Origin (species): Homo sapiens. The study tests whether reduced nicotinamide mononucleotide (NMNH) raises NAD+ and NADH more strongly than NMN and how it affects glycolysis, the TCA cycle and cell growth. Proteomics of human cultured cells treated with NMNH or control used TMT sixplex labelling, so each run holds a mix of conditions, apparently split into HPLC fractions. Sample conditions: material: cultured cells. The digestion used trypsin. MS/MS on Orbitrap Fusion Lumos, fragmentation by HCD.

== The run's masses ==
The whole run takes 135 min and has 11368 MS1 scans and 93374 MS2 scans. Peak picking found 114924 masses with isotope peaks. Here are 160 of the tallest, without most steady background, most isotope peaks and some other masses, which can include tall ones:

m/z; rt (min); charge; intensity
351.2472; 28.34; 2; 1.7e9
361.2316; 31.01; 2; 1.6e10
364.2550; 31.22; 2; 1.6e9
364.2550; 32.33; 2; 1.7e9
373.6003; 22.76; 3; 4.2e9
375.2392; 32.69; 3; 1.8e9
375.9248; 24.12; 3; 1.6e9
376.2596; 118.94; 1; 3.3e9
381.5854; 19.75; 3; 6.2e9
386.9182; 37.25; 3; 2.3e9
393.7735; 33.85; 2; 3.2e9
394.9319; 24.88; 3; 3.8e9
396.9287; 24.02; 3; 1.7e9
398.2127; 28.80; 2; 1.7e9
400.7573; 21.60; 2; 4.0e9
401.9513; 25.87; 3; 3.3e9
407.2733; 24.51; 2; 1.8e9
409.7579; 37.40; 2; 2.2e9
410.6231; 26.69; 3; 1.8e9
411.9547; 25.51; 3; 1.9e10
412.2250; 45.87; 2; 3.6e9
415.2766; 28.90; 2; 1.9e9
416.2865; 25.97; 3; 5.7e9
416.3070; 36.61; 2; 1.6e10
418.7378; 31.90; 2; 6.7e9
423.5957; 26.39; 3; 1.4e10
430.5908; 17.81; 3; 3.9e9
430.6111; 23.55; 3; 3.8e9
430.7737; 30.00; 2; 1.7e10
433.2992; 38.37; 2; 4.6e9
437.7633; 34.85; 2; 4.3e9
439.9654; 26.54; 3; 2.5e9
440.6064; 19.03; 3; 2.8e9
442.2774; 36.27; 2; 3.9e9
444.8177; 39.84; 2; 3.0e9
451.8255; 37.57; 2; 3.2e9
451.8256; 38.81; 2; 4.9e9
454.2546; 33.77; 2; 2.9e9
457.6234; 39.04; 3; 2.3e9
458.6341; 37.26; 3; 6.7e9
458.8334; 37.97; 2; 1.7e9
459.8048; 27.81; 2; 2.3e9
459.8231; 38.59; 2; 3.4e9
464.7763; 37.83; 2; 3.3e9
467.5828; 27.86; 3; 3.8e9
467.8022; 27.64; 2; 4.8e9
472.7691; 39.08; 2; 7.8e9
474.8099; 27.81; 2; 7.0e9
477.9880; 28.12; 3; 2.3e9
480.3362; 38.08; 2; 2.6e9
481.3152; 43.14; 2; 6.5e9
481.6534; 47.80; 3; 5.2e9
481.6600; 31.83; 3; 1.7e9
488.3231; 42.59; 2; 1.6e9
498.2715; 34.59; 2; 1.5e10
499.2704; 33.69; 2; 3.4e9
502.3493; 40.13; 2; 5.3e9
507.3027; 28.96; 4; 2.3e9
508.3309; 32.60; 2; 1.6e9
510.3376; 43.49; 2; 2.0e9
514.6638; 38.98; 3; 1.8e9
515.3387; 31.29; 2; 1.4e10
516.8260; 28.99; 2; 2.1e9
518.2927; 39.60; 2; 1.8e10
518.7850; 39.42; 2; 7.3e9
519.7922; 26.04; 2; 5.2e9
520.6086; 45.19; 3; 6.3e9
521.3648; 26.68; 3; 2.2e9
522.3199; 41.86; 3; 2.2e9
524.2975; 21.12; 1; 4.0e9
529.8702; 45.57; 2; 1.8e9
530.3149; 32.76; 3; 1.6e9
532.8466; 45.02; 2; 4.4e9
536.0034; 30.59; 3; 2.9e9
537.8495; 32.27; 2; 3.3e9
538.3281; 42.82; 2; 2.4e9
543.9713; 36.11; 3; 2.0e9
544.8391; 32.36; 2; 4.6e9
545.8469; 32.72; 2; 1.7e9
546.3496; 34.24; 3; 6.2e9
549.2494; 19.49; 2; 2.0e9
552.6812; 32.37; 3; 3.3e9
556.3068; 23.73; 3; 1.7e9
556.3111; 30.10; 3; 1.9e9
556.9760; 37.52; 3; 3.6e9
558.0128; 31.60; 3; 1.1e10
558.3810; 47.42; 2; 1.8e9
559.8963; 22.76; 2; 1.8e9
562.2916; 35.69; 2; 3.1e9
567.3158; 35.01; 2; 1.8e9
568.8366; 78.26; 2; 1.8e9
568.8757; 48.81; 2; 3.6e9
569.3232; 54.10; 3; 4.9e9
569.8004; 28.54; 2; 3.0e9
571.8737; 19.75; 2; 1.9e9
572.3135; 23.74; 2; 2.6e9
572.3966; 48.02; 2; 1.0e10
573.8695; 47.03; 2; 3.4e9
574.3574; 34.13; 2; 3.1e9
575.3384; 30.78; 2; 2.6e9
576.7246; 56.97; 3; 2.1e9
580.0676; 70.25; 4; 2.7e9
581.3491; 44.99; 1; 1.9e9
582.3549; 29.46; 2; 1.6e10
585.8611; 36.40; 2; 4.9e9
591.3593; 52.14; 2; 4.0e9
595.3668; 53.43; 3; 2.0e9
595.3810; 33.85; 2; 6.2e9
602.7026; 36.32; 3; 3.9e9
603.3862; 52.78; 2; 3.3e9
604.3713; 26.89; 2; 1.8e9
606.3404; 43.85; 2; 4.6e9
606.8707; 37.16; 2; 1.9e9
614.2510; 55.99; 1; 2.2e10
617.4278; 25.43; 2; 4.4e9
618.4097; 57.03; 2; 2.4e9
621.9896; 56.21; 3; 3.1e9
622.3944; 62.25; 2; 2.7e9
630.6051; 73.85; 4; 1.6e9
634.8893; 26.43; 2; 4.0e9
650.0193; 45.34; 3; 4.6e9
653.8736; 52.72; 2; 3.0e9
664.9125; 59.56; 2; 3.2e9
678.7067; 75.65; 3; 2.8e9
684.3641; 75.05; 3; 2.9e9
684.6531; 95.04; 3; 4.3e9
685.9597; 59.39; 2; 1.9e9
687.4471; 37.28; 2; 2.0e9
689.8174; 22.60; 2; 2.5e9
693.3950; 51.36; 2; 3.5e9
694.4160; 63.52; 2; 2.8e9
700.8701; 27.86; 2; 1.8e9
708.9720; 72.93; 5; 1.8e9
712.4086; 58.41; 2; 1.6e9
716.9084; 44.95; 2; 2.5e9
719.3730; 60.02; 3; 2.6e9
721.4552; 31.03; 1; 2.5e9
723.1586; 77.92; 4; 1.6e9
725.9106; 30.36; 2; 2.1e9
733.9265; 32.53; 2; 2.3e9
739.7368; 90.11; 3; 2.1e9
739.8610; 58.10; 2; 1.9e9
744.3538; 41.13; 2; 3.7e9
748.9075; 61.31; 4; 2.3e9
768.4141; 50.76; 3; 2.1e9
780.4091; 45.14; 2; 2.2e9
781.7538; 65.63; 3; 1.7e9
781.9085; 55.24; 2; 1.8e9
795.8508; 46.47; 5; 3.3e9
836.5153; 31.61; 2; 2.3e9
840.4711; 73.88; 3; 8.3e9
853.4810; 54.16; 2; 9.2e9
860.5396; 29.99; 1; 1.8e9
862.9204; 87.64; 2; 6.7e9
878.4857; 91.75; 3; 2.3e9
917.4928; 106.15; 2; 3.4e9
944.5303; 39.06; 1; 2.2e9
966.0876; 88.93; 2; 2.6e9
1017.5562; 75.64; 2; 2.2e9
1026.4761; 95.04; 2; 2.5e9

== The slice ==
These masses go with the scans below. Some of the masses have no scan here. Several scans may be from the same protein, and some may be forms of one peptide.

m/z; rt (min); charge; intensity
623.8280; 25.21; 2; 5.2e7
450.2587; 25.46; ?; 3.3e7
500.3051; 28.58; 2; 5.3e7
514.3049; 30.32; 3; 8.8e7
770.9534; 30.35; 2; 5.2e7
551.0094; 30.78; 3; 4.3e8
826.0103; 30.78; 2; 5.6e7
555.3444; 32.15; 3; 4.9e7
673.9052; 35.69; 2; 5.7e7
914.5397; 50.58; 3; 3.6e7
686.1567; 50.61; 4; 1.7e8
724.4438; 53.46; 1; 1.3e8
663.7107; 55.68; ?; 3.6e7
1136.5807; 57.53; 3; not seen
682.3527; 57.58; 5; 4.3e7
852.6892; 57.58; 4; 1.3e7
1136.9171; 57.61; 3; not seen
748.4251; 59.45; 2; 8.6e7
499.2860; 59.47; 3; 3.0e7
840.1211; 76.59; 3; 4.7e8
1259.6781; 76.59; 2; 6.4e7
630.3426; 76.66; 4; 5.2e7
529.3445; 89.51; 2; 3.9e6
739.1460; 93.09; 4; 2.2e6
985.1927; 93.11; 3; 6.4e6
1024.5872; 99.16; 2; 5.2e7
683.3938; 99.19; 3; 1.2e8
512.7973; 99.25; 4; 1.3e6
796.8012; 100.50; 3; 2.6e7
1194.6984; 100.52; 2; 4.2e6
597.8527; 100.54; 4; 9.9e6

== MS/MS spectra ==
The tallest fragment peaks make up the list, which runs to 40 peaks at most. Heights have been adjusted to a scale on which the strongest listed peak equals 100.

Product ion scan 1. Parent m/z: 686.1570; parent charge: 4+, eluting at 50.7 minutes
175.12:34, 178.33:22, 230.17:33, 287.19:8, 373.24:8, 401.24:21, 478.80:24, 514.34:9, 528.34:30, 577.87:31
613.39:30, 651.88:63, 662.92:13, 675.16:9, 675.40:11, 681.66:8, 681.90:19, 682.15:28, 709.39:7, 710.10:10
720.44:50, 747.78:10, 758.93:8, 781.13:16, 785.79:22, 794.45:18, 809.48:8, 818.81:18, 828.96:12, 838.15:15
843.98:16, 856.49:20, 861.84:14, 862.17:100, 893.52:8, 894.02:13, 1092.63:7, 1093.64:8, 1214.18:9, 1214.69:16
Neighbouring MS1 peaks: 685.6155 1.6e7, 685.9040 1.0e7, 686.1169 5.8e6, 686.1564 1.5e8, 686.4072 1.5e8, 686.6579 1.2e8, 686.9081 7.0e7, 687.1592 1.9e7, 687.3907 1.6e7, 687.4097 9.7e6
Top hit: [TMT6plex]-GNPTK[TMT6plex]VVAVDC[Carbamidomethyl]GIK[TMT6plex]NNVIR, probability 0.99
Fragment annotation: 175.12 y1, 230.17 cleaved tag, 287.19 b1, 373.24 a2, 401.24 b2, 478.80 b5^2+, 528.34 b6^2+, 577.87 b7^2+, 613.39 b8^2+, 651.88 y9^2+, 662.92 b9^2+, 681.66 p-H2O^4+, 681.90 p-NH3^4+, 682.15 p-NH3^4+ isotope, 709.39 y10^2+, 720.44 b10^2+, 747.78 b15^3+, 758.93 y11^2+, 781.13 y17^3+, 785.79 b16^3+, 794.45 y12^2+, 818.81 b17^3+, 828.96 b12^2+, 843.98 y13^2+, 893.52 y14^2+, 894.02 y14^2+ isotope

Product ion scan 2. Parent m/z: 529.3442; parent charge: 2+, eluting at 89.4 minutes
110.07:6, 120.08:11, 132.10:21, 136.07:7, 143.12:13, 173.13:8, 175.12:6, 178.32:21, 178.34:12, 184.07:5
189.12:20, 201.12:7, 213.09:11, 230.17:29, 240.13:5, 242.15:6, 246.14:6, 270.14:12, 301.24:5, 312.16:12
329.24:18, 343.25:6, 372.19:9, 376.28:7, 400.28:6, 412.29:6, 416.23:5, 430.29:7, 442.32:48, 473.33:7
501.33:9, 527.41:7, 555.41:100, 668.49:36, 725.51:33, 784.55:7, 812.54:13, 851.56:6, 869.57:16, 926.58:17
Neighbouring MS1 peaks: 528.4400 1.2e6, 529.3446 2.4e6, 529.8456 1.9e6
Top hit: [TMT6plex]-VLILGSGGL, probability 0.99
Fragment annotation: 132.10 y1, 189.12 y2, 230.17 cleaved tag, 246.14 y3, 301.24 a1, 329.24 b1, 372.19 y5-H2O, 442.32 b2, 527.41 a3, 555.41 b3, 668.49 b4, 725.51 b5, 784.55 a6, 812.54 b6, 851.56 b7-H2O, 869.57 b7, 926.58 b8

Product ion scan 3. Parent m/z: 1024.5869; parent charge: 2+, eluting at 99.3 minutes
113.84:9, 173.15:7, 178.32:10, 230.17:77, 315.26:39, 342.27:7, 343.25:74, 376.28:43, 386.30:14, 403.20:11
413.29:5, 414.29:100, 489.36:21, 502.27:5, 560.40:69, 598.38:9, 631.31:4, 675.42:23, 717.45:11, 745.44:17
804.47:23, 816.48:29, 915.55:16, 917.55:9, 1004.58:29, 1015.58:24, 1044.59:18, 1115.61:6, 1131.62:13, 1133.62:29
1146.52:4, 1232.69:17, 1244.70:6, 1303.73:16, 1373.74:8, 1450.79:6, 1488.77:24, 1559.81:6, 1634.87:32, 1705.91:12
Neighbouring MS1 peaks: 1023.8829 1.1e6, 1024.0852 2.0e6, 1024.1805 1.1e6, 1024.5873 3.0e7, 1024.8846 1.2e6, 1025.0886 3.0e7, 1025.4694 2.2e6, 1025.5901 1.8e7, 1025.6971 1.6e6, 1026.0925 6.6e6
Top hit: [TMT6plex]-IAPSFAVESIEDALK[TMT6plex], probability 0.99
Fragment annotation: 230.17 cleaved tag, 315.26 a1, 343.25 b1, 376.28 y1, 386.30 a2, 403.20 int(APSF), 414.29 b2, 489.36 y2, 502.27 int(PSFAV), 560.40 y3, 598.38 b4, 675.42 y4, 717.45 a5, 745.44 b5, 804.47 y5, 816.48 b6, 915.55 b7, 917.55 y6, 1004.58 y7, 1015.58 p-H2O^2+, 1044.59 b8, 1115.61 y8-H2O, 1131.62 b9, 1133.62 y8, 1232.69 y9, 1244.70 b10, 1303.73 y10, 1373.74 b11, 1450.79 y11, 1488.77 b12, 1559.81 b13, 1634.87 y13, 1705.91 y14

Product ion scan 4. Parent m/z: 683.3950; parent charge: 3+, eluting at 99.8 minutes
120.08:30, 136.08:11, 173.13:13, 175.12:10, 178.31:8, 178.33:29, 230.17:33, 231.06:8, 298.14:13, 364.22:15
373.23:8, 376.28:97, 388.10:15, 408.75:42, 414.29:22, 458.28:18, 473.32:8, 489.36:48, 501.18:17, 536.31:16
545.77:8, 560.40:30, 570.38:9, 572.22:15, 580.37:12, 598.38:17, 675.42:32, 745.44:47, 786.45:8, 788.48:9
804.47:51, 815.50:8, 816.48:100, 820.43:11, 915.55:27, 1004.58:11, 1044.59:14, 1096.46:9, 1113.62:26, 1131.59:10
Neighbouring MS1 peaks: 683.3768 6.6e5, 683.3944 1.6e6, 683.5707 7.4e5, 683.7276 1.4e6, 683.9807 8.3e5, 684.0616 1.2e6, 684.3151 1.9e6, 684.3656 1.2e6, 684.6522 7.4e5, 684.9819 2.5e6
Same neutral mass as scan 3, at another charge and at about the same time. Shared peaks include that scan's b7, b8, y1, y2, y3, y4, y5 and y7.
Top hit: [TMT6plex]-IAPSFAVESIEDALK[TMT6plex], probability 0.99
Fragment annotation: 120.08 imm F, 230.17 cleaved tag, 376.28 y1, 414.29 b2, 489.36 y2, 560.40 y3, 570.38 a4, 580.37 b4-H2O, 598.38 b4, 675.42 y4, 745.44 b5, 786.45 y5-H2O, 804.47 y5, 816.48 b6, 915.55 b7, 1004.58 y7, 1044.59 b8, 1113.62 b9-H2O

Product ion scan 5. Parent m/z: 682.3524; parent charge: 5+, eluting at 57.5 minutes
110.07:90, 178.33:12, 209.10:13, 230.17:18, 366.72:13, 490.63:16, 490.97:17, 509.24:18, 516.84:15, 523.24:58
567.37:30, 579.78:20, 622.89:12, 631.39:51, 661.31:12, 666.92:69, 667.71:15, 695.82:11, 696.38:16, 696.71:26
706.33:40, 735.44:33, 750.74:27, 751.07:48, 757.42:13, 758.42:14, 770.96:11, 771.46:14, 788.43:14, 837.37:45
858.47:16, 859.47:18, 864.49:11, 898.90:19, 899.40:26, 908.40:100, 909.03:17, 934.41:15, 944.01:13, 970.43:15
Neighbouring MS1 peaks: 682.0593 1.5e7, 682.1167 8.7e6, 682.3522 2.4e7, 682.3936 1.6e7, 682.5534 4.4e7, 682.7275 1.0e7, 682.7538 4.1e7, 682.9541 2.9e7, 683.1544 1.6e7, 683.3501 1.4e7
Top hit: [TMT6plex]-SEMEMAHLYSLC[Carbamidomethyl]DAAHAQTEVAK[TMT6plex]K[TMT6plex], probability 0.99
Fragment annotation: 110.07 imm H, 209.10 int(AH), 230.17 cleaved tag, 490.63 y9^3+, 490.97 y9^3+ isotope, 516.84 y5^2+, 523.24 b7^2+, 567.37 y6^2+, 579.78 b8^2+, 622.89 y7-NH3^2+, 631.39 y7^2+, 661.31 b9^2+, 666.92 y8^2+, 695.82 b10-H2O^2+, 696.38 y15^3+, 696.71 y15^3+ isotope, 706.33 b4, 735.44 y9^2+, 750.74 y16^3+, 751.07 y16^3+ isotope, 770.96 y10^2+, 771.46 y10^2+ isotope, 788.43 y17^3+, 837.37 b5, 898.90 b13^2+, 899.40 b13^2+ isotope, 908.40 b6, 934.41 b14^2+, 944.01 y13^2+

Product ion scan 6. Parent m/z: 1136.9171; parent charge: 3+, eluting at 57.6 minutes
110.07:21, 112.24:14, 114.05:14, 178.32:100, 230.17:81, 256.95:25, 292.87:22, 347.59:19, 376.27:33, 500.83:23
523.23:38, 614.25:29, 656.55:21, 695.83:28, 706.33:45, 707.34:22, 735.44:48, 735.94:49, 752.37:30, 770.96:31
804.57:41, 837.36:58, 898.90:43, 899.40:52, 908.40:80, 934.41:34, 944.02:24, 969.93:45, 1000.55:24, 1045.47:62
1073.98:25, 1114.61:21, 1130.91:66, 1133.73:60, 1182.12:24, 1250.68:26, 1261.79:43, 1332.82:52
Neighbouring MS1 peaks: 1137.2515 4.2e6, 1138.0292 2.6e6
Top hit: [TMT6plex]-SEMEMAHLYSLC[Carbamidomethyl]DAAHAQTEVAK[TMT6plex]K[TMT6plex] picked at isotope +1, probability 0.99
Fragment annotation: 110.07 imm H, 230.17 cleaved tag, 376.27 y1, 706.33 b4, 735.44 y9^2+, 735.94 y9^2+ isotope, 752.37 b11-H2O^2+, 770.96 y10^2+, 804.57 y3, 837.36 b5, 898.90 b13^2+, 899.40 b13^2+ isotope, 908.40 b6, 934.41 b14^2+, 944.02 y13^2+, 969.93 b15^2+, 1000.55 y14^2+, 1045.47 b7, 1073.98 b17^2+, 1130.91 p-NH3^3+, 1133.73 y6, 1250.68 y18^2+, 1261.79 y7, 1332.82 y8

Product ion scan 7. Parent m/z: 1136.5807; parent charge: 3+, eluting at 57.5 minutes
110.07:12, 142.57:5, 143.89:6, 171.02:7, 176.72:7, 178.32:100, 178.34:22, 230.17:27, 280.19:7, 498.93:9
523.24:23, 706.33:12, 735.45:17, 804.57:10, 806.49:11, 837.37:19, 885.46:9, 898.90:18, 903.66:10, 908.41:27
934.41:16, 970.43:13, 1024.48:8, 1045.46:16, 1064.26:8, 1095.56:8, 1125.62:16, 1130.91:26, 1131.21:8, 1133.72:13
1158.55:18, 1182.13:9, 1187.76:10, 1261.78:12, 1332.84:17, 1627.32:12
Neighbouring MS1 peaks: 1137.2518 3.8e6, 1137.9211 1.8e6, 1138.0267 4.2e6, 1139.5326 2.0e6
The same neutral mass as scan 5, at another charge and at about the same time. The peaks in common include that scan's b4, b5, b6, b7^2+, b13^2+, b14^2+ and y9^2+.
Top hit: [TMT6plex]-SEMEMAHLYSLC[Carbamidomethyl]DAAHAQTEVAK[TMT6plex]K[TMT6plex], probability 0.99
Fragment annotation: 110.07 imm H, 230.17 cleaved tag, 523.24 b7^2+, 706.33 b4, 735.45 y9^2+, 804.57 y3, 806.49 y11^2+, 837.37 b5, 898.90 b13^2+, 908.41 b6, 934.41 b14^2+, 1045.46 b7, 1125.62 y16^2+, 1130.91 p-NH3^3+, 1133.72 y6, 1158.55 b8, 1182.13 y17^2+, 1261.78 y7, 1332.84 y8

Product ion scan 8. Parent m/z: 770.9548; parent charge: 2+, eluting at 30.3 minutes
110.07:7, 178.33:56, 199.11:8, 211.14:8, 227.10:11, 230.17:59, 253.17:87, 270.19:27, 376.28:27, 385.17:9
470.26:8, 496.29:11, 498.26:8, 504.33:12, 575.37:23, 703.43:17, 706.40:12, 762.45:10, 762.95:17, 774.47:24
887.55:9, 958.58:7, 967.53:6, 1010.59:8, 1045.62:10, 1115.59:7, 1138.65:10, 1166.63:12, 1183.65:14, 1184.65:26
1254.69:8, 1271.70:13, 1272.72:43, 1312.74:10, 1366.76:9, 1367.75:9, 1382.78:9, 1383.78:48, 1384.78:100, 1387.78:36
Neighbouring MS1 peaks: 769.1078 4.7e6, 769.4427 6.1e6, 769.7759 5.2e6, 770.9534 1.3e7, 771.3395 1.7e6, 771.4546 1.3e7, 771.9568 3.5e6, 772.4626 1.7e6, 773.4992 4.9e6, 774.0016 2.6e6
Top hit: LRPESALAQAQK[TMT6plex], probability 0.99
Fragment annotation: 230.17 cleaved tag, 253.17 b2-NH3, 270.19 b2, 376.28 y1, 385.17 int(PESA), 496.29 b4, 504.33 y2, 575.37 y3, 703.43 y4, 762.45 p-NH3^2+, 762.95 p-NH3^2+ isotope, 774.47 y5, 887.55 y6, 958.58 y7, 1045.62 y8, 1254.69 y10-NH3, 1271.70 y10

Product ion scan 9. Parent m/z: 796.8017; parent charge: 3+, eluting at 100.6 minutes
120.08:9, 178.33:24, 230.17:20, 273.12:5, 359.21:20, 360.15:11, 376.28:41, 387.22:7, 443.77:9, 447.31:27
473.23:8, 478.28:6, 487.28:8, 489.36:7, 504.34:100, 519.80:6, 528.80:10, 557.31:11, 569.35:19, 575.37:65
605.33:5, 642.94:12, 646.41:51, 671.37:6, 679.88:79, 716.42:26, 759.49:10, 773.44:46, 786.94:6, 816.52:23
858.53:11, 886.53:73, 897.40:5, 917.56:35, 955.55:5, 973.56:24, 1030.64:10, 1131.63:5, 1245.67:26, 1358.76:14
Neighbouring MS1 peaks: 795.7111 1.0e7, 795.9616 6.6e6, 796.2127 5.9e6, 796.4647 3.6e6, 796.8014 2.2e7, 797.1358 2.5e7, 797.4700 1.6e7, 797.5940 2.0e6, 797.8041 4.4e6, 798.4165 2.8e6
Top hit: [TMT6plex]-EPLFGISTGNLITGLAAGAK[TMT6plex], probability 0.99
Fragment annotation: 120.08 imm F, 230.17 cleaved tag, 273.12 int(TGN), 359.21 b1, 360.15 int(STGN), 376.28 y1, 447.31 y2, 504.34 y3, 569.35 b3, 575.37 y4, 646.41 y5, 716.42 b4, 759.49 y6, 773.44 b5, 816.52 y7, 858.53 a6, 886.53 b6, 917.56 y8, 955.55 b7-H2O, 973.56 b7, 1030.64 y9, 1131.63 b9, 1245.67 b10, 1358.76 b11

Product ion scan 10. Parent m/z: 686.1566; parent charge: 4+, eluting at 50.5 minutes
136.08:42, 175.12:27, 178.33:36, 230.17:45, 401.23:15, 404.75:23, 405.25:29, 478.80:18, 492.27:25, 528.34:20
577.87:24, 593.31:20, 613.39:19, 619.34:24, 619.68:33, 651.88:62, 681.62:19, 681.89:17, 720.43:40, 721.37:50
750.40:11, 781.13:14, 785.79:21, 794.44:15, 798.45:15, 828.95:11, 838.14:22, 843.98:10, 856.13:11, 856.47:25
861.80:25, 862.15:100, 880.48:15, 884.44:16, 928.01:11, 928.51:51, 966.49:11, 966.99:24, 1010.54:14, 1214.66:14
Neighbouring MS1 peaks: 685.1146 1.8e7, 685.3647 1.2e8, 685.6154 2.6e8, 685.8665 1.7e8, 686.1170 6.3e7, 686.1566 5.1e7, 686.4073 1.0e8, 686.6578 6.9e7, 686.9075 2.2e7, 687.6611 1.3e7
Same precursor as scan 1 and at about the same time. The peaks in common include scan 1's b10^2+, b12^2+, b16^3+, y1, y9^2+, y12^2+, y13^2+ and y17^3+.
Top hit: [TMT6plex]-GNPTK[TMT6plex]VVAVDC[Carbamidomethyl]GIK[TMT6plex]NNVIR, probability 0.99
Fragment annotation: 175.12 y1, 230.17 cleaved tag, 401.23 b2, 478.80 b5^2+, 528.34 b6^2+, 577.87 b7^2+, 613.39 b8^2+, 651.88 y9^2+, 720.43 b10^2+, 781.13 y17^3+, 785.79 b16^3+, 794.44 y12^2+, 828.95 b12^2+, 843.98 y13^2+

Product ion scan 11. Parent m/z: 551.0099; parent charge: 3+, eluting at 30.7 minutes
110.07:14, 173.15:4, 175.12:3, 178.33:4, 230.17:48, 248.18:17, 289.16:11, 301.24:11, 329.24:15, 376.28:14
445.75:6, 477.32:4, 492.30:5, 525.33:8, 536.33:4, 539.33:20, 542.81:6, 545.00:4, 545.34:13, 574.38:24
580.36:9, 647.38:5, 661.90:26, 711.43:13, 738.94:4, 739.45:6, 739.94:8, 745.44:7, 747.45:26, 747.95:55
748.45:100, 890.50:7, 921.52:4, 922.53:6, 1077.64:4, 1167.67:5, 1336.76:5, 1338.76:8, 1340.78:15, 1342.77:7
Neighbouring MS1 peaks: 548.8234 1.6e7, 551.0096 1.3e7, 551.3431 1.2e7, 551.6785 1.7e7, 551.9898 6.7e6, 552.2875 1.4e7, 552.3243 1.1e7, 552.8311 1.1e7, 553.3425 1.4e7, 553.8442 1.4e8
Top hit: [TMT6plex]-VYGK[TMT6plex]GNPTK[TMT6plex], probability 0.99
Fragment annotation: 230.17 cleaved tag, 301.24 a1, 329.24 b1, 376.28 y1, 477.32 y2, 492.30 b2, 539.33 b6^2+, 545.00 p-H2O^3+, 545.34 p-NH3^3+, 574.38 y3, 580.36 y7^2+, 661.90 y8^2+, 745.44 y5, 1077.64 b6

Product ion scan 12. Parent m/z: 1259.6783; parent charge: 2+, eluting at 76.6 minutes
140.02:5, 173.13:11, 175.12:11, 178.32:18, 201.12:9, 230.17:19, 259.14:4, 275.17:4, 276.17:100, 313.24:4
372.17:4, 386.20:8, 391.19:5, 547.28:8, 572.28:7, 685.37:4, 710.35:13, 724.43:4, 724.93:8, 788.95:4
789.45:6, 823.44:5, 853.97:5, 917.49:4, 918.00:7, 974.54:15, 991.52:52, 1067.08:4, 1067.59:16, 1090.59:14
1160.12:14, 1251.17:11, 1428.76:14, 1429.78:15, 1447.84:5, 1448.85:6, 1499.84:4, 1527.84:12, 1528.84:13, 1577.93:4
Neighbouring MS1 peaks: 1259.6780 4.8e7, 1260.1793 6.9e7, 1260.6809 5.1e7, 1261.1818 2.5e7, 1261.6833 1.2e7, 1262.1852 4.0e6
Top hit: SLGQWLQEEK[TMT6plex]VPAIYGVDTR, probability 0.99
Fragment annotation: 173.13 a2, 175.12 y1, 201.12 b2, 230.17 cleaved tag, 259.14 y2-NH3, 276.17 y2, 372.17 int(GQW), 386.20 b4, 391.19 y3, 547.28 y5, 572.28 b5, 685.37 b6, 710.35 y6, 724.43 y11^2+, 788.95 y12^2+, 789.45 y12^2+ isotope, 823.44 y7, 917.49 y14^2+, 918.00 y14^2+ isotope, 991.52 y9, 1067.08 y16^2+, 1090.59 y10, 1251.17 p-NH3^2+, 1428.76 b10, 1429.78 b10 isotope, 1447.84 y11, 1448.85 y11 isotope, 1499.84 a11, 1527.84 b11, 1528.84 b11 isotope

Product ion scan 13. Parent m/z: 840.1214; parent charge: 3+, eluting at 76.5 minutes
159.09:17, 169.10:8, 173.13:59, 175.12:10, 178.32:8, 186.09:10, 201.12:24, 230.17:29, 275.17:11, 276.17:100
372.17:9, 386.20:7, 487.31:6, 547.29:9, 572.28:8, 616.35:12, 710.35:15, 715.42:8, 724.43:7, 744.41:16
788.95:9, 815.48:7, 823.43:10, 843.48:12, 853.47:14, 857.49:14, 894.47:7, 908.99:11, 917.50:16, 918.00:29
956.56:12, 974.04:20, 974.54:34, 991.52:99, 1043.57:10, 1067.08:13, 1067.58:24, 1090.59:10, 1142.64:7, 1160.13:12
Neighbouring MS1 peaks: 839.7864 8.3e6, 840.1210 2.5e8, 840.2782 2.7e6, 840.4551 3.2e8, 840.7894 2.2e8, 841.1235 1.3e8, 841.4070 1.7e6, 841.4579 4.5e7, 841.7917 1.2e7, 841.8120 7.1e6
Same neutral mass as scan 12, at another charge and at about the same time. The peaks in common include scan 12's y6, y7, y9, y10, y11^2+, y12^2+, y14^2+ and y16^2+.
Top hit: SLGQWLQEEK[TMT6plex]VPAIYGVDTR, probability 0.99
Fragment annotation: 159.09 imm W, 169.10 int(PA), 173.13 a2, 175.12 y1, 186.09 int(GQ), 201.12 b2, 230.17 cleaved tag, 276.17 y2, 372.17 int(GQW), 386.20 b4, 487.31 int(EK[TMT6plex]), 547.29 y5, 572.28 b5, 616.35 int(EEK[TMT6plex]), 710.35 y6, 715.42 y11-H2O^2+, 724.43 y11^2+, 744.41 int(QEEK[TMT6plex]), 788.95 y12^2+, 823.43 y7, 853.47 y13^2+, 894.47 y8, 908.99 y14-NH3^2+, 917.50 y14^2+, 918.00 y14^2+ isotope, 974.04 y15^2+, 974.54 y15^2+ isotope, 991.52 y9, 1067.08 y16^2+, 1067.58 y16^2+ isotope, 1090.59 y10

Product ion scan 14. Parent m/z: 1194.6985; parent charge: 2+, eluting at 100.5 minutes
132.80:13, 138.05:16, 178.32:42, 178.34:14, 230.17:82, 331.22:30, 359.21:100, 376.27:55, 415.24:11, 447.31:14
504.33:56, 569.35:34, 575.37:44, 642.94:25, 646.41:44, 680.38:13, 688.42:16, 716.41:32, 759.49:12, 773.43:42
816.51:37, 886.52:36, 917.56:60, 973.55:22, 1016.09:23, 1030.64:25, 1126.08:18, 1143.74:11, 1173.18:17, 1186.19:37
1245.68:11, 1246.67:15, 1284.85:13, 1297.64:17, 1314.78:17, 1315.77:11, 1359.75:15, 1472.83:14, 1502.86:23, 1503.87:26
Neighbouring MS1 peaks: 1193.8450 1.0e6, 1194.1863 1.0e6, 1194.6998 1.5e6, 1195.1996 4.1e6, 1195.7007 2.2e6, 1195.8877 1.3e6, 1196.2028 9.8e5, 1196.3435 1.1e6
Same neutral mass as scan 9, at another charge and at about the same time. The peaks in common include scan 9's y2, y3, y4, y5, y6, y7, y8 and y9.
Top hit: [TMT6plex]-EPLFGISTGNLITGLAAGAK[TMT6plex], probability 0.99
Fragment annotation: 230.17 cleaved tag, 331.22 a1, 359.21 b1, 376.27 y1, 447.31 y2, 504.33 y3, 569.35 b3, 575.37 y4, 646.41 y5, 688.42 a4, 716.41 b4, 759.49 y6, 773.43 b5, 816.51 y7, 886.52 b6, 917.56 y8, 973.55 b7, 1030.64 y9, 1143.74 y10, 1186.19 p-NH3^2+, 1245.68 b10, 1246.67 b10 isotope, 1314.78 y12, 1502.86 y14, 1503.87 y14 isotope

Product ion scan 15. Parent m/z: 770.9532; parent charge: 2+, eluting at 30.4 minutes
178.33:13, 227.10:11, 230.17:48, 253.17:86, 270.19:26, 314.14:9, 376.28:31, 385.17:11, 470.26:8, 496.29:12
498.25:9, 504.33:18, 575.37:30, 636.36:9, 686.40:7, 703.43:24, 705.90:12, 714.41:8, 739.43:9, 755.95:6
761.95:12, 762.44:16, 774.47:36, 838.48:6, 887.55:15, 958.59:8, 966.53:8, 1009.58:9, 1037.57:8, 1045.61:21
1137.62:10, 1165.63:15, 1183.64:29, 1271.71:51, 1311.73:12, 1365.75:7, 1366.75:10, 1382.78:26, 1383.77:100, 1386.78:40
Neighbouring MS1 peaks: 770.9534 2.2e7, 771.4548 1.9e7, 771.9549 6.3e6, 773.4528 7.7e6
The same precursor as scan 8 and at about the same time. Recurring here: scan 8's y2, y3, y4, y5, y6, y7, y8 and y10.
Top hit: LRPESALAQAQK[TMT6plex], probability 0.99
Fragment annotation: 227.10 int(PE), 230.17 cleaved tag, 253.17 b2-NH3, 270.19 b2, 314.14 int(PES), 376.28 y1, 385.17 int(PESA), 496.29 b4, 498.25 int(PESAL), 504.33 y2, 575.37 y3, 636.36 y10^2+, 686.40 y4-NH3, 703.43 y4, 705.90 y11-NH3^2+, 714.41 y11^2+, 761.95 p-H2O^2+, 762.44 p-NH3^2+, 774.47 y5, 838.48 b8, 887.55 y6, 958.59 y7, 966.53 b9, 1009.58 a10, 1037.57 b10, 1045.61 y8, 1165.63 b11, 1271.71 y10

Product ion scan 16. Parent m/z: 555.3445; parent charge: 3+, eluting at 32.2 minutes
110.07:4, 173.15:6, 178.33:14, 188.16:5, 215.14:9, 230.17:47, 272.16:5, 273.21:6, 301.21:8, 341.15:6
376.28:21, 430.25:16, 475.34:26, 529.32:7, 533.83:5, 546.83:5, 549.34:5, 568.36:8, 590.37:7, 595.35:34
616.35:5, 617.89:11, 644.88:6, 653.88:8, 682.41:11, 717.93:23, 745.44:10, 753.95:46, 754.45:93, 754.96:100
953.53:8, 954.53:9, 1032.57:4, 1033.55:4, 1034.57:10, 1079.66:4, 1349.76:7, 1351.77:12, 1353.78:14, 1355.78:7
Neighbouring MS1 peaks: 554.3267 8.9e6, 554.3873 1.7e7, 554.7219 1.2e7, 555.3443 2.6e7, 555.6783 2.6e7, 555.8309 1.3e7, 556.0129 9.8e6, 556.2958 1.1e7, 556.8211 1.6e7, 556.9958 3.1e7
Top hit: [TMT6plex]-AEVSTK[TMT6plex]DVK[TMT6plex], probability 0.99
Fragment annotation: 230.17 cleaved tag, 273.21 a1, 301.21 b1, 376.28 y1, 430.25 b2, 475.34 y2, 529.32 b3, 549.34 p-H2O^3+, 568.36 y6^2+, 590.37 y3, 595.35 b7^2+, 616.35 b4, 617.89 y7^2+, 644.88 b8^2+, 682.41 y8^2+

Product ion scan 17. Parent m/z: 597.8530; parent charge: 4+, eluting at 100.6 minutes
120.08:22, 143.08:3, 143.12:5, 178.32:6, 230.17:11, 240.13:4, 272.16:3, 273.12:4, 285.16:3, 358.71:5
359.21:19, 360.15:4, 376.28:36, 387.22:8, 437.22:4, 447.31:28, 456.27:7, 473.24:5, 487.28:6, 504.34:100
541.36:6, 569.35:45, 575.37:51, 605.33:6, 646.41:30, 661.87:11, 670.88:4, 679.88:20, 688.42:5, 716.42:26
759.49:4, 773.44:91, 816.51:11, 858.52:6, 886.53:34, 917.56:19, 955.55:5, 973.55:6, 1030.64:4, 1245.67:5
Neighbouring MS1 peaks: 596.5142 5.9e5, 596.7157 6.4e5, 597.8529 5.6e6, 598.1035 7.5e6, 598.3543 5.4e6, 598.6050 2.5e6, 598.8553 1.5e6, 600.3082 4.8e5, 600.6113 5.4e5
The same neutral mass as scan 9, at another charge and at about the same time. The peaks in common include that scan's y2, y3, y4, y5, y6, y7, y8 and y9.
Top hit: [TMT6plex]-EPLFGISTGNLITGLAAGAK[TMT6plex], probability 0.99
Fragment annotation: 120.08 imm F, 143.08 int(AA), 230.17 cleaved tag, 272.16 int(ITG), 273.12 int(TGN), 285.16 int(GNL), 359.21 b1, 360.15 int(STGN), 376.28 y1, 447.31 y2, 456.27 b2, 504.34 y3, 541.36 a3, 569.35 b3, 575.37 y4, 646.41 y5, 688.42 a4, 716.42 b4, 759.49 y6, 773.44 b5, 816.51 y7, 858.52 a6, 886.53 b6, 917.56 y8, 955.55 b7-H2O, 973.55 b7, 1030.64 y9, 1245.67 b10

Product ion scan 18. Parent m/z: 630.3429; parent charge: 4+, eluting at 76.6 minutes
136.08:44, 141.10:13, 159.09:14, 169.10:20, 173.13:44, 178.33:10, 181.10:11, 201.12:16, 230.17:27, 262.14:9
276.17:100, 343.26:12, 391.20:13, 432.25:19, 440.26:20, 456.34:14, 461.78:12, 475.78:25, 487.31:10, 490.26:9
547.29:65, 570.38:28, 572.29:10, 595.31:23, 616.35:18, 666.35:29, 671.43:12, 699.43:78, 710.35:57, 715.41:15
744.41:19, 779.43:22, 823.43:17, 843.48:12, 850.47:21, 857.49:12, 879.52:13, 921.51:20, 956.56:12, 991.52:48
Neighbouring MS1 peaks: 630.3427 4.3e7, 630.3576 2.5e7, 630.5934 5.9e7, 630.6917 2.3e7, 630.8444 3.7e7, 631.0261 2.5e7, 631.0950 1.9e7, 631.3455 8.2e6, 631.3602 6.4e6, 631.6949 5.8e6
The same neutral mass as scan 13, in a different charge state and at about the same time. Recurring here: scan 13's b2, b5, y2, y5, y6, y7 and y9.
Top hit: SLGQWLQEEK[TMT6plex]VPAIYGVDTR, probability 0.90
Fragment annotation: 136.08 imm Y, 141.10 int(PA-CO), 159.09 imm W, 169.10 int(PA), 173.13 a2, 201.12 b2, 230.17 cleaved tag, 276.17 y2, 391.20 y3, 487.31 int(EK[TMT6plex]), 490.26 y4, 547.29 y5, 572.29 b5, 616.35 int(EEK[TMT6plex]), 710.35 y6, 744.41 int(QEEK[TMT6plex]), 823.43 y7, 991.52 y9

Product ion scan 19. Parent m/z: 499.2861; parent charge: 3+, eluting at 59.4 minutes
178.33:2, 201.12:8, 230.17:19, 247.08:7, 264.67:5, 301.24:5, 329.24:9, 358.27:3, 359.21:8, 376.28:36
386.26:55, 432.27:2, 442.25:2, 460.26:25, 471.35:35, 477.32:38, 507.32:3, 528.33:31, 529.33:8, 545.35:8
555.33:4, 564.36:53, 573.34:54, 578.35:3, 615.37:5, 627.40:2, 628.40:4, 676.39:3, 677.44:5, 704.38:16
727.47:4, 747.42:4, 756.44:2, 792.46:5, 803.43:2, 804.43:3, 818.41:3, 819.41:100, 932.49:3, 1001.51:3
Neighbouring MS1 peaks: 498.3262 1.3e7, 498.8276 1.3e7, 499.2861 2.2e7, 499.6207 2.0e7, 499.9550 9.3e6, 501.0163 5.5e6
Top hit: [TMT6plex]-ETLMDLSTK[TMT6plex], probability 0.99
Fragment annotation: 201.12 int(LS), 230.17 cleaved tag, 247.08 int(MD), 358.27 y1-H2O, 359.21 b1, 376.28 y1, 432.27 a2, 442.25 b2-H2O, 460.26 b2, 477.32 y2, 545.35 a3, 555.33 b3-H2O, 564.36 y3, 573.34 b3, 676.39 a4, 677.44 y4, 704.38 b4, 792.46 y5, 819.41 b5, 932.49 b6, 1001.51 b7-H2O

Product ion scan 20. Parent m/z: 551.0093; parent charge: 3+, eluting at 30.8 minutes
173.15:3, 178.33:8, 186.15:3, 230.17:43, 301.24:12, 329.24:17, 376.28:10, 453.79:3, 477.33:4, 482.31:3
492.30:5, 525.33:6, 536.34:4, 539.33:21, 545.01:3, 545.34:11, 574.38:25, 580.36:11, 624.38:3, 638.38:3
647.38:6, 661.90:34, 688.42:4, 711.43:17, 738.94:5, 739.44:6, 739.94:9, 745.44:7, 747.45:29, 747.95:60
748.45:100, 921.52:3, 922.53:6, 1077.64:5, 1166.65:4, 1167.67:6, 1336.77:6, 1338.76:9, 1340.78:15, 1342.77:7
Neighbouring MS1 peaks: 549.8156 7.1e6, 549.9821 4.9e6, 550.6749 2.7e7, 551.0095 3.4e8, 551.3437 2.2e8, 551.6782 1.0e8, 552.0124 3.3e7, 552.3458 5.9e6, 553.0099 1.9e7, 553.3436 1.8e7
Same precursor as scan 11 and at about the same time. Shared peaks include that scan's b6, b6^2+, y1, y2, y3, y5, y7^2+ and y8^2+.
Top hit: [TMT6plex]-VYGK[TMT6plex]GNPTK[TMT6plex], probability 0.99
Fragment annotation: 230.17 cleaved tag, 301.24 a1, 329.24 b1, 376.28 y1, 453.79 b4^2+, 477.33 y2, 482.31 b5^2+, 492.30 b2, 539.33 b6^2+, 545.01 p-H2O^3+, 545.34 p-NH3^3+, 574.38 y3, 580.36 y7^2+, 638.38 b8^2+, 661.90 y8^2+, 688.42 y4, 745.44 y5, 1077.64 b6

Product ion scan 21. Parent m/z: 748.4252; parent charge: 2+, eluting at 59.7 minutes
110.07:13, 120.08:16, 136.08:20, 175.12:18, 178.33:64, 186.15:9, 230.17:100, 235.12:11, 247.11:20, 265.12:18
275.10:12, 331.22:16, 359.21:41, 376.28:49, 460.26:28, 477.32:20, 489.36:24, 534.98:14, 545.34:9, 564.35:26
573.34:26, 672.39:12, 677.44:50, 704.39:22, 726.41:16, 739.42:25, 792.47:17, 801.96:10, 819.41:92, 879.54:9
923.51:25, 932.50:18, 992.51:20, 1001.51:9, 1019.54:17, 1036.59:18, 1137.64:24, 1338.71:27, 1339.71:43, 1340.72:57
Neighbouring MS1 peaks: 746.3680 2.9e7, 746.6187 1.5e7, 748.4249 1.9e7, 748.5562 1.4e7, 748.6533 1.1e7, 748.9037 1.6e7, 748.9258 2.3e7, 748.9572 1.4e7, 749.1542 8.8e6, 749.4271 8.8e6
Same neutral mass as scan 19, in a different charge state and at about the same time. The peaks in common include that scan's b4, b5, b6, y1, y2, y3, y4 and y5.
Top hit: [TMT6plex]-ETLMDLSTK[TMT6plex], probability 0.99
Fragment annotation: 230.17 cleaved tag, 331.22 a1, 359.21 b1, 376.28 y1, 460.26 b2, 477.32 y2, 545.34 a3, 564.35 y3, 573.34 b3, 677.44 y4, 704.39 b4, 739.42 p-H2O^2+, 792.47 y5, 819.41 b5, 923.51 y6, 932.50 b6, 1036.59 y7, 1137.64 y8

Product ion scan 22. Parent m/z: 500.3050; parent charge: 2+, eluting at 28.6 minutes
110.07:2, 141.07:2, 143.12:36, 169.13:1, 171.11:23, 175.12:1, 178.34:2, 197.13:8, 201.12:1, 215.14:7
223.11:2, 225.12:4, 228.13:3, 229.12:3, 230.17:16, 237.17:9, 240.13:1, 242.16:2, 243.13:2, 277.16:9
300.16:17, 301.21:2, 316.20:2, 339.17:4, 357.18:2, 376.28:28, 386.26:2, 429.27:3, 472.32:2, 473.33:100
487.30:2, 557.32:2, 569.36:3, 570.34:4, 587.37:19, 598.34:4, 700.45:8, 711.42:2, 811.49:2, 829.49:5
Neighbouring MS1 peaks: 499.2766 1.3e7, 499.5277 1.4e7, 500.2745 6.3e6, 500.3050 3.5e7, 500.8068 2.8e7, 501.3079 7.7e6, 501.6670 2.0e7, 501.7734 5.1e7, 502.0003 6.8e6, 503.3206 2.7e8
Top hit: AVELNPK[TMT6plex], probability 0.99
Fragment annotation: 143.12 a2, 171.11 b2, 201.12 int(VE-CO), 215.14 int(EL-CO), 225.12 int(EL-H2O), 228.13 int(LN), 229.12 int(VE), 230.17 cleaved tag, 243.13 int(EL), 300.16 b3, 339.17 int(ELN-H2O), 357.18 int(ELN), 376.28 y1, 473.33 y2, 569.36 y3-H2O, 570.34 y3-NH3, 587.37 y3, 700.45 y4, 811.49 y5-H2O, 829.49 y5

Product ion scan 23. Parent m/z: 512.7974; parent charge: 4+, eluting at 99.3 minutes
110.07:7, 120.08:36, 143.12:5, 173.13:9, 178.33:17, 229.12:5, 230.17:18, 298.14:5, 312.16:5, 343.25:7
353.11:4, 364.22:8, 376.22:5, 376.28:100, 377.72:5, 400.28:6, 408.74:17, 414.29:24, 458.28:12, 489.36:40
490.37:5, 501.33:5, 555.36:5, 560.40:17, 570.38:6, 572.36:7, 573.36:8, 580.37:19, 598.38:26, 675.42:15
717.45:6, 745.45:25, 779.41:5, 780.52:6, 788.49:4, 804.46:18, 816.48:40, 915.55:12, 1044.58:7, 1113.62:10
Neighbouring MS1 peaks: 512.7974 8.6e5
Same neutral mass as scan 3, in a different charge state and at about the same time. The peaks in common include scan 3's b5, b6, b7, y1, y2, y3, y4 and y5.
Top hit: [TMT6plex]-IAPSFAVESIEDALK[TMT6plex], probability 0.99
Fragment annotation: 120.08 imm F, 229.12 int(VE), 230.17 cleaved tag, 343.25 b1, 376.28 y1, 414.29 b2, 489.36 y2, 560.40 y3, 570.38 a4, 580.37 b4-H2O, 598.38 b4, 675.42 y4, 717.45 a5, 745.45 b5, 788.49 a6, 804.46 y5, 816.48 b6, 915.55 b7, 1113.62 b9-H2O

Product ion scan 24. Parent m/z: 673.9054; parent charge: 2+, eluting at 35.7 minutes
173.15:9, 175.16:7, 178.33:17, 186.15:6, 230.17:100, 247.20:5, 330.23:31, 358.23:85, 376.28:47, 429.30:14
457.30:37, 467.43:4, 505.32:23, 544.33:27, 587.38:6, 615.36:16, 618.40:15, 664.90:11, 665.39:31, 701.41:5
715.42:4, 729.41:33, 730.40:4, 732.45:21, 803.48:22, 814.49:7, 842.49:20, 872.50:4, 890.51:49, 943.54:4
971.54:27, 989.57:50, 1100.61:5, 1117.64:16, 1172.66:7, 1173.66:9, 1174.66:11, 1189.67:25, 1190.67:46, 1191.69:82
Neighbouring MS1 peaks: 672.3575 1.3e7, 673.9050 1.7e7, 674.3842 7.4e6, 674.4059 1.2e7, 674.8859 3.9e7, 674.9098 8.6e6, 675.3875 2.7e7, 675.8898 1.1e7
Top hit: [TMT6plex]-QVASNLEK[TMT6plex], probability 0.60; alternatively [TMT6plex]-QVSANLEK[TMT6plex], probability 0.40
Two adjacent residues could be the other way round.
Fragment annotation for the first candidate: 230.17 cleaved tag, 330.23 a1, 358.23 b1, 376.28 y1, 429.30 a2, 457.30 b2, 505.32 y2, 615.36 b4, 618.40 y3, 664.90 p-H2O^2+, 665.39 p-NH3^2+, 701.41 a5, 715.42 y4-NH3, 729.41 b5, 732.45 y4, 842.49 b6, 872.50 y6-H2O, 890.51 y6, 943.54 a7, 971.54 b7, 989.57 y7

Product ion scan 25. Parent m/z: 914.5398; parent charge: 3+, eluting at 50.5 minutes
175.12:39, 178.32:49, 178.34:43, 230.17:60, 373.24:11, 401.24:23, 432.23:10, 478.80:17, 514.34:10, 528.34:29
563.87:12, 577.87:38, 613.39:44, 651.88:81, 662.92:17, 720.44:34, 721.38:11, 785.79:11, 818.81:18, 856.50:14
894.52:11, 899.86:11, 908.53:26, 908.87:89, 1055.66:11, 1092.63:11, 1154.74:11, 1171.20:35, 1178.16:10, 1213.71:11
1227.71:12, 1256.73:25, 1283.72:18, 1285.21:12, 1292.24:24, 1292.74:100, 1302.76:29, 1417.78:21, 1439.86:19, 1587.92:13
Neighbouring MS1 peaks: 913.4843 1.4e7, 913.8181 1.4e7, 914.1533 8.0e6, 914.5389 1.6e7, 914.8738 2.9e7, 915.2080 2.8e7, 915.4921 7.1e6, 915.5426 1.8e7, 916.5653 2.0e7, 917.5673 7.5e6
The same neutral mass as scan 10, at another charge and at about the same time. Shared peaks include scan 10's b2, b5^2+, b6^2+, b7^2+, b8^2+, b10^2+, y1 and y9^2+.
Top hit: [TMT6plex]-GNPTK[TMT6plex]VVAVDC[Carbamidomethyl]GIK[TMT6plex]NNVIR, probability 0.99
Fragment annotation: 175.12 y1, 230.17 cleaved tag, 373.24 a2, 401.24 b2, 478.80 b5^2+, 528.34 b6^2+, 577.87 b7^2+, 613.39 b8^2+, 651.88 y9^2+, 662.92 b9^2+, 720.44 b10^2+, 908.53 p-H2O^3+, 908.87 p-NH3^3+, 1055.66 b6, 1154.74 b7, 1171.20 y17^2+, 1227.71 b17^2+, 1302.76 y9, 1417.78 y10, 1439.86 b10

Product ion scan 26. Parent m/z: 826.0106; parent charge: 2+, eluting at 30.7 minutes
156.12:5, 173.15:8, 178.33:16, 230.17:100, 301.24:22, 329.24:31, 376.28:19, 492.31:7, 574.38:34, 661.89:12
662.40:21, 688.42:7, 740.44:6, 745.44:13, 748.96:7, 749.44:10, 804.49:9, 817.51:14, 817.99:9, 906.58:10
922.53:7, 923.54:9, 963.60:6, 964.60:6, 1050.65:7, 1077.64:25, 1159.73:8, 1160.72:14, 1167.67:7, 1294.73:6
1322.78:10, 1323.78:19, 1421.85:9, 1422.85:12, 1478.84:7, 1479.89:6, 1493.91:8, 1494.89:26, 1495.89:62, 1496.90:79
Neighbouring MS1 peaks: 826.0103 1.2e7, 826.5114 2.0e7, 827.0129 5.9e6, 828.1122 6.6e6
Same neutral mass as scan 20, at another charge and at about the same time. Recurring here: scan 20's b1, b2, b6, y1, y3, y4, y5 and y8^2+.
Top hit: [TMT6plex]-VYGK[TMT6plex]GNPTK[TMT6plex], probability 0.99
Fragment annotation: 230.17 cleaved tag, 301.24 a1, 329.24 b1, 376.28 y1, 492.31 b2, 574.38 y3, 661.89 y8^2+, 688.42 y4, 745.44 y5, 817.51 p-NH3^2+, 906.58 b4, 963.60 b5, 964.60 b5 isotope, 1077.64 b6, 1159.73 y7, 1322.78 y8

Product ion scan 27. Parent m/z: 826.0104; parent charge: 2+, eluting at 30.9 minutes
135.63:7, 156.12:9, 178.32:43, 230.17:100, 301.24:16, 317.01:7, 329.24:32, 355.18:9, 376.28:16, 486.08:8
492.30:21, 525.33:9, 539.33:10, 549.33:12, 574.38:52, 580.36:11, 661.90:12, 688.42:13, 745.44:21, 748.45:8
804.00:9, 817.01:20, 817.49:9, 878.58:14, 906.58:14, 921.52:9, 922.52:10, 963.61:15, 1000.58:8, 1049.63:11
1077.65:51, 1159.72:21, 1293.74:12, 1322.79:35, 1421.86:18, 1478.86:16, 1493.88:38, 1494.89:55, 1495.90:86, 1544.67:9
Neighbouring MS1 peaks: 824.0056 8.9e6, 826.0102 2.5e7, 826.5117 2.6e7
The same neutral mass as scan 20, in a different charge state and at about the same time. The peaks in common include scan 20's b6, b6^2+, y1, y3, y4, y5, y7^2+ and y8^2+.
Top hit: [TMT6plex]-VYGK[TMT6plex]GNPTK[TMT6plex], probability 0.99
Fragment annotation: 230.17 cleaved tag, 301.24 a1, 329.24 b1, 376.28 y1, 492.30 b2, 539.33 b6^2+, 549.33 b3, 574.38 y3, 580.36 y7^2+, 661.90 y8^2+, 688.42 y4, 745.44 y5, 817.01 p-H2O^2+, 906.58 b4, 963.61 b5, 1077.65 b6, 1159.72 y7, 1322.79 y8

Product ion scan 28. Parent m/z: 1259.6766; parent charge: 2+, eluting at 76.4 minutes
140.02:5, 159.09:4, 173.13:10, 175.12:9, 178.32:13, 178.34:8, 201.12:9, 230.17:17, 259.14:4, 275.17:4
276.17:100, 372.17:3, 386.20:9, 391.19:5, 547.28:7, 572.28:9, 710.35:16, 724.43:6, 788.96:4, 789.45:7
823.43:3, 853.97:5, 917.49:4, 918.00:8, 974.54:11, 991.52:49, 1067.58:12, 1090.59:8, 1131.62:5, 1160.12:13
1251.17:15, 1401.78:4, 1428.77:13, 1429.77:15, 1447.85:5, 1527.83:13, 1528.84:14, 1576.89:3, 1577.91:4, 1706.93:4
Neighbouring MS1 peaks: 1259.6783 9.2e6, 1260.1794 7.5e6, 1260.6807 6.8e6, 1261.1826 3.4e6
The same precursor as scan 12 and at about the same time. Recurring here: scan 12's y6, y7, y9, y10, y11, y11^2+, y12^2+ and y14^2+.
Top hit: SLGQWLQEEK[TMT6plex]VPAIYGVDTR, probability 0.99
Fragment annotation: 159.09 imm W, 173.13 a2, 175.12 y1, 201.12 b2, 230.17 cleaved tag, 259.14 y2-NH3, 276.17 y2, 372.17 int(GQW), 386.20 b4, 391.19 y3, 547.28 y5, 572.28 b5, 710.35 y6, 724.43 y11^2+, 788.96 y12^2+, 789.45 y12^2+ isotope, 823.43 y7, 917.49 y14^2+, 918.00 y14^2+ isotope, 991.52 y9, 1090.59 y10, 1251.17 p-NH3^2+, 1428.77 b10, 1429.77 b10 isotope, 1447.85 y11, 1527.83 b11, 1528.84 b11 isotope, 1576.89 y12

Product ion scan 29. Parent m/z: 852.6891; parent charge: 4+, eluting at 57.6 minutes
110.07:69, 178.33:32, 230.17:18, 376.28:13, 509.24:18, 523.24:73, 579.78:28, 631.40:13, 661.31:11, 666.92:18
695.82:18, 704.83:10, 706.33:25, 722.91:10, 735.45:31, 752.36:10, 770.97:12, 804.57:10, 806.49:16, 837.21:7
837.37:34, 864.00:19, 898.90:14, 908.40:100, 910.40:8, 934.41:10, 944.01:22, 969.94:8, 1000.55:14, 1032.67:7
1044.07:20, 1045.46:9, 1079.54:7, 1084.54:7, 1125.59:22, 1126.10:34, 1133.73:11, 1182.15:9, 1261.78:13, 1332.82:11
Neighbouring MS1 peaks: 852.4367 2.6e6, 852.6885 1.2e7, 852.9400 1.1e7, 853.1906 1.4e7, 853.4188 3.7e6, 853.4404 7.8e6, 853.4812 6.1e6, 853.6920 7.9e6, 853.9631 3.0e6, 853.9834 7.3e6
Same neutral mass as scan 5, at another charge and at about the same time. Shared peaks include scan 5's b9^2+, b13^2+, b14^2+, y7^2+, y8^2+, y9^2+, y10^2+ and y13^2+.
Top hit: [TMT6plex]-SEMEMAHLYSLC[Carbamidomethyl]DAAHAQTEVAK[TMT6plex]K[TMT6plex], probability 0.99
Fragment annotation: 110.07 imm H, 230.17 cleaved tag, 376.28 y1, 523.24 b7^2+, 579.78 b8^2+, 631.40 y7^2+, 661.31 b9^2+, 666.92 y8^2+, 695.82 b10-H2O^2+, 704.83 b10^2+, 706.33 b4, 735.45 y9^2+, 752.36 b11-H2O^2+, 770.97 y10^2+, 804.57 y3, 806.49 y11^2+, 837.37 b5, 864.00 y12^2+, 898.90 b13^2+, 908.40 b6, 934.41 b14^2+, 944.01 y13^2+, 969.94 b15^2+, 1000.55 y14^2+, 1032.67 y5, 1044.07 y15^2+, 1045.46 b7, 1125.59 y16^2+, 1126.10 y16^2+ isotope, 1133.73 y6, 1182.15 y17^2+, 1261.78 y7, 1332.82 y8

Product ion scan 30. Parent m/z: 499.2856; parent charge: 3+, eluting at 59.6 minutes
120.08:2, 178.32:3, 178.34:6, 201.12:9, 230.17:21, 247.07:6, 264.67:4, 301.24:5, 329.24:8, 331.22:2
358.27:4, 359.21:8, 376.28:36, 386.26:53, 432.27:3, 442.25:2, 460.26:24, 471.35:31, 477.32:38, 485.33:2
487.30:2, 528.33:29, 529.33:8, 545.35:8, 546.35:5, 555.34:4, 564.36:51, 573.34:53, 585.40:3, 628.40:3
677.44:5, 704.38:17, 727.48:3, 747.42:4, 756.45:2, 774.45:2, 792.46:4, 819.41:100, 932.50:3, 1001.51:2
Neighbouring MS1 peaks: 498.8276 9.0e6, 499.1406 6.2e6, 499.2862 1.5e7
The same neutral mass as scan 21, at another charge and at about the same time. Recurring here: scan 21's b4, b5, b6, y1, y2, y3, y4 and y5.
Top hit: [TMT6plex]-ETLMDLSTK[TMT6plex], probability 0.99
Fragment annotation: 201.12 int(LS), 230.17 cleaved tag, 247.07 int(MD), 331.22 a1, 358.27 y1-H2O, 359.21 b1, 376.28 y1, 432.27 a2, 442.25 b2-H2O, 460.26 b2, 477.32 y2, 545.35 a3, 546.35 y3-H2O, 555.34 b3-H2O, 564.36 y3, 573.34 b3, 677.44 y4, 704.38 b4, 774.45 y5-H2O, 792.46 y5, 819.41 b5, 932.50 b6, 1001.51 b7-H2O

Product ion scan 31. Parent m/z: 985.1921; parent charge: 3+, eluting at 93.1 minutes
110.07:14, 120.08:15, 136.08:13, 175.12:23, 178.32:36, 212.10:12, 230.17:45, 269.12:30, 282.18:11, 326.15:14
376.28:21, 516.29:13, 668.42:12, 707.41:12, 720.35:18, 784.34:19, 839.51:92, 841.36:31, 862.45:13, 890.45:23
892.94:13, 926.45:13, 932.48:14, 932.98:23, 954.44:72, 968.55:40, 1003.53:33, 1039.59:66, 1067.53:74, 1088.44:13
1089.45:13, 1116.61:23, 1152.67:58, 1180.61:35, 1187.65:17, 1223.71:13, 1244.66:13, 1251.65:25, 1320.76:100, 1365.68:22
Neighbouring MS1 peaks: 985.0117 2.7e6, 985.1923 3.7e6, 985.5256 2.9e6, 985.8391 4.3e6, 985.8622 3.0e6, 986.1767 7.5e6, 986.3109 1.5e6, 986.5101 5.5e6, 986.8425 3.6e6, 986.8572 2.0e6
Top hit: [TMT6plex]-M[Oxidation]EYDGILIAGGPGNPALAEPLIQNVR, probability 0.99
Fragment annotation: 136.08 imm Y, 175.12 y1, 212.10 int(NP), 230.17 cleaved tag, 269.12 int(PGN), 282.18 int(PAL), 326.15 int(GPGN), 516.29 y4, 784.34 b4, 839.51 y7, 841.36 b5, 890.45 b6-CH4SO, 926.45 a6, 954.44 b6, 968.55 y8, 1003.53 b7-CH4SO, 1039.59 y9, 1067.53 b7, 1116.61 b8-CH4SO, 1152.67 y10, 1180.61 b8, 1187.65 b9-CH4SO, 1223.71 y11, 1244.66 b10-CH4SO, 1251.65 b9, 1320.76 y12, 1365.68 b11

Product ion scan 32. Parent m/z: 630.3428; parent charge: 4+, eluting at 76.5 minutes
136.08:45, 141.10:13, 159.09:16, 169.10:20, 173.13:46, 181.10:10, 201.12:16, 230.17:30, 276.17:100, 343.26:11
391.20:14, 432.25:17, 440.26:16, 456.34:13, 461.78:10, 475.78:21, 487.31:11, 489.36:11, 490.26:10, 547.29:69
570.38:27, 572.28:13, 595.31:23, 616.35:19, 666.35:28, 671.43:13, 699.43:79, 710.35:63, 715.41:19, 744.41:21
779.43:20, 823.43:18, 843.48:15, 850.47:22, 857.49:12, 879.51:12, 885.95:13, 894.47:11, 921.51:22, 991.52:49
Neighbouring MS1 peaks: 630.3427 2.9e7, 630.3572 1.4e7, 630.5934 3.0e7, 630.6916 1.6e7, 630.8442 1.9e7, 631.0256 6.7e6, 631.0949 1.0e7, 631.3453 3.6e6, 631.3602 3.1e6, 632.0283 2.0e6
Same neutral mass as scan 12, at another charge and at about the same time. Shared peaks include that scan's b2, b5, y2, y3, y5, y6, y7 and y9.
Top hit: SLGQWLQEEK[TMT6plex]VPAIYGVDTR, probability 0.99
Fragment annotation: 136.08 imm Y, 141.10 int(PA-CO), 159.09 imm W, 169.10 int(PA), 173.13 a2, 201.12 b2, 230.17 cleaved tag, 276.17 y2, 391.20 y3, 487.31 int(EK[TMT6plex]), 490.26 y4, 547.29 y5, 572.28 b5, 616.35 int(EEK[TMT6plex]), 710.35 y6, 744.41 int(QEEK[TMT6plex]), 823.43 y7, 894.47 y8, 991.52 y9

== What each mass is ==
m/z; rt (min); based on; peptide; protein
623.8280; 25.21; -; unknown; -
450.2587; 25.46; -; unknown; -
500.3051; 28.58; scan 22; AVELNPK[TMT6plex]; TOMM70
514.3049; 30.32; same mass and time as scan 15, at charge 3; LRPESALAQAQK[TMT6plex]; TOMM70
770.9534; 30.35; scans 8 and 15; LRPESALAQAQK[TMT6plex]; TOMM70
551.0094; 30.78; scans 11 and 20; [TMT6plex]-VYGK[TMT6plex]GNPTK[TMT6plex]; CPS1
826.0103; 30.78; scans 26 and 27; [TMT6plex]-VYGK[TMT6plex]GNPTK[TMT6plex]; CPS1
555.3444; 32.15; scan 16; [TMT6plex]-AEVSTK[TMT6plex]DVK[TMT6plex]; CPS1
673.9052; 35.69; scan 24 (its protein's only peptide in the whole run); [TMT6plex]-QVASNLEK[TMT6plex] (uncertain); MYH10, if the peptide is right (rests on one peptide)
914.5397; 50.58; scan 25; [TMT6plex]-GNPTK[TMT6plex]VVAVDC[Carbamidomethyl]GIK[TMT6plex]NNVIR; CPS1
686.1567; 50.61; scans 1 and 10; [TMT6plex]-GNPTK[TMT6plex]VVAVDC[Carbamidomethyl]GIK[TMT6plex]NNVIR; CPS1
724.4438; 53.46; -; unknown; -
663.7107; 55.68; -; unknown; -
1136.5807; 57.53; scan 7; [TMT6plex]-SEMEMAHLYSLC[Carbamidomethyl]DAAHAQTEVAK[TMT6plex]K[TMT6plex]; TOMM70
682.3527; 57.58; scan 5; [TMT6plex]-SEMEMAHLYSLC[Carbamidomethyl]DAAHAQTEVAK[TMT6plex]K[TMT6plex]; TOMM70
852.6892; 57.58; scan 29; [TMT6plex]-SEMEMAHLYSLC[Carbamidomethyl]DAAHAQTEVAK[TMT6plex]K[TMT6plex]; TOMM70
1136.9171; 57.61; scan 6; [TMT6plex]-SEMEMAHLYSLC[Carbamidomethyl]DAAHAQTEVAK[TMT6plex]K[TMT6plex] picked at isotope +1; TOMM70
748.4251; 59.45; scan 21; [TMT6plex]-ETLMDLSTK[TMT6plex]; CPS1
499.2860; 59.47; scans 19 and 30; [TMT6plex]-ETLMDLSTK[TMT6plex]; CPS1
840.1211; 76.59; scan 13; SLGQWLQEEK[TMT6plex]VPAIYGVDTR; CPS1
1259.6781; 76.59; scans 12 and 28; SLGQWLQEEK[TMT6plex]VPAIYGVDTR; CPS1
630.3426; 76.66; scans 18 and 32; SLGQWLQEEK[TMT6plex]VPAIYGVDTR; CPS1
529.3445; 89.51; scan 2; [TMT6plex]-VLILGSGGL; CPS1 (or a close relative)
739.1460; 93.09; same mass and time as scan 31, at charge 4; [TMT6plex]-M[Oxidation]EYDGILIAGGPGNPALAEPLIQNVR; CPS1
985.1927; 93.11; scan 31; [TMT6plex]-M[Oxidation]EYDGILIAGGPGNPALAEPLIQNVR; CPS1
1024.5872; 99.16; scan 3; [TMT6plex]-IAPSFAVESIEDALK[TMT6plex]; CPS1
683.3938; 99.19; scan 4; [TMT6plex]-IAPSFAVESIEDALK[TMT6plex]; CPS1
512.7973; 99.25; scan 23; [TMT6plex]-IAPSFAVESIEDALK[TMT6plex]; CPS1
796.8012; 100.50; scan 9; [TMT6plex]-EPLFGISTGNLITGLAAGAK[TMT6plex]; CPS1
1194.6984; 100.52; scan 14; [TMT6plex]-EPLFGISTGNLITGLAAGAK[TMT6plex]; CPS1
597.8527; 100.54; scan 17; [TMT6plex]-EPLFGISTGNLITGLAAGAK[TMT6plex]; CPS1

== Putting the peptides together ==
- Scans 1, 2, 3, 4, 9, 10, 11, 12, 13, 14, 16, 17, 18, 19, 20, 21, 23, 25, 26, 27, 28, 30, 31 and 32: 9 peptides of Carbamoyl-phosphate synthase [ammonia], mitochondrial (CPS1, P31327). These scans cover residues 148-167, 202-233, 254-279, 288-307, 425-433, 561-575 and 604-612 of its 1500 residues. 1 of the peptides could also come from a close relative.
- Scans 5, 6, 7, 8, 15, 22 and 29: 3 peptides of Mitochondrial import receptor subunit TOM70 (TOMM70, O94826). These scans cover residues 179-185, 430-441 and 577-600 of its 608 residues.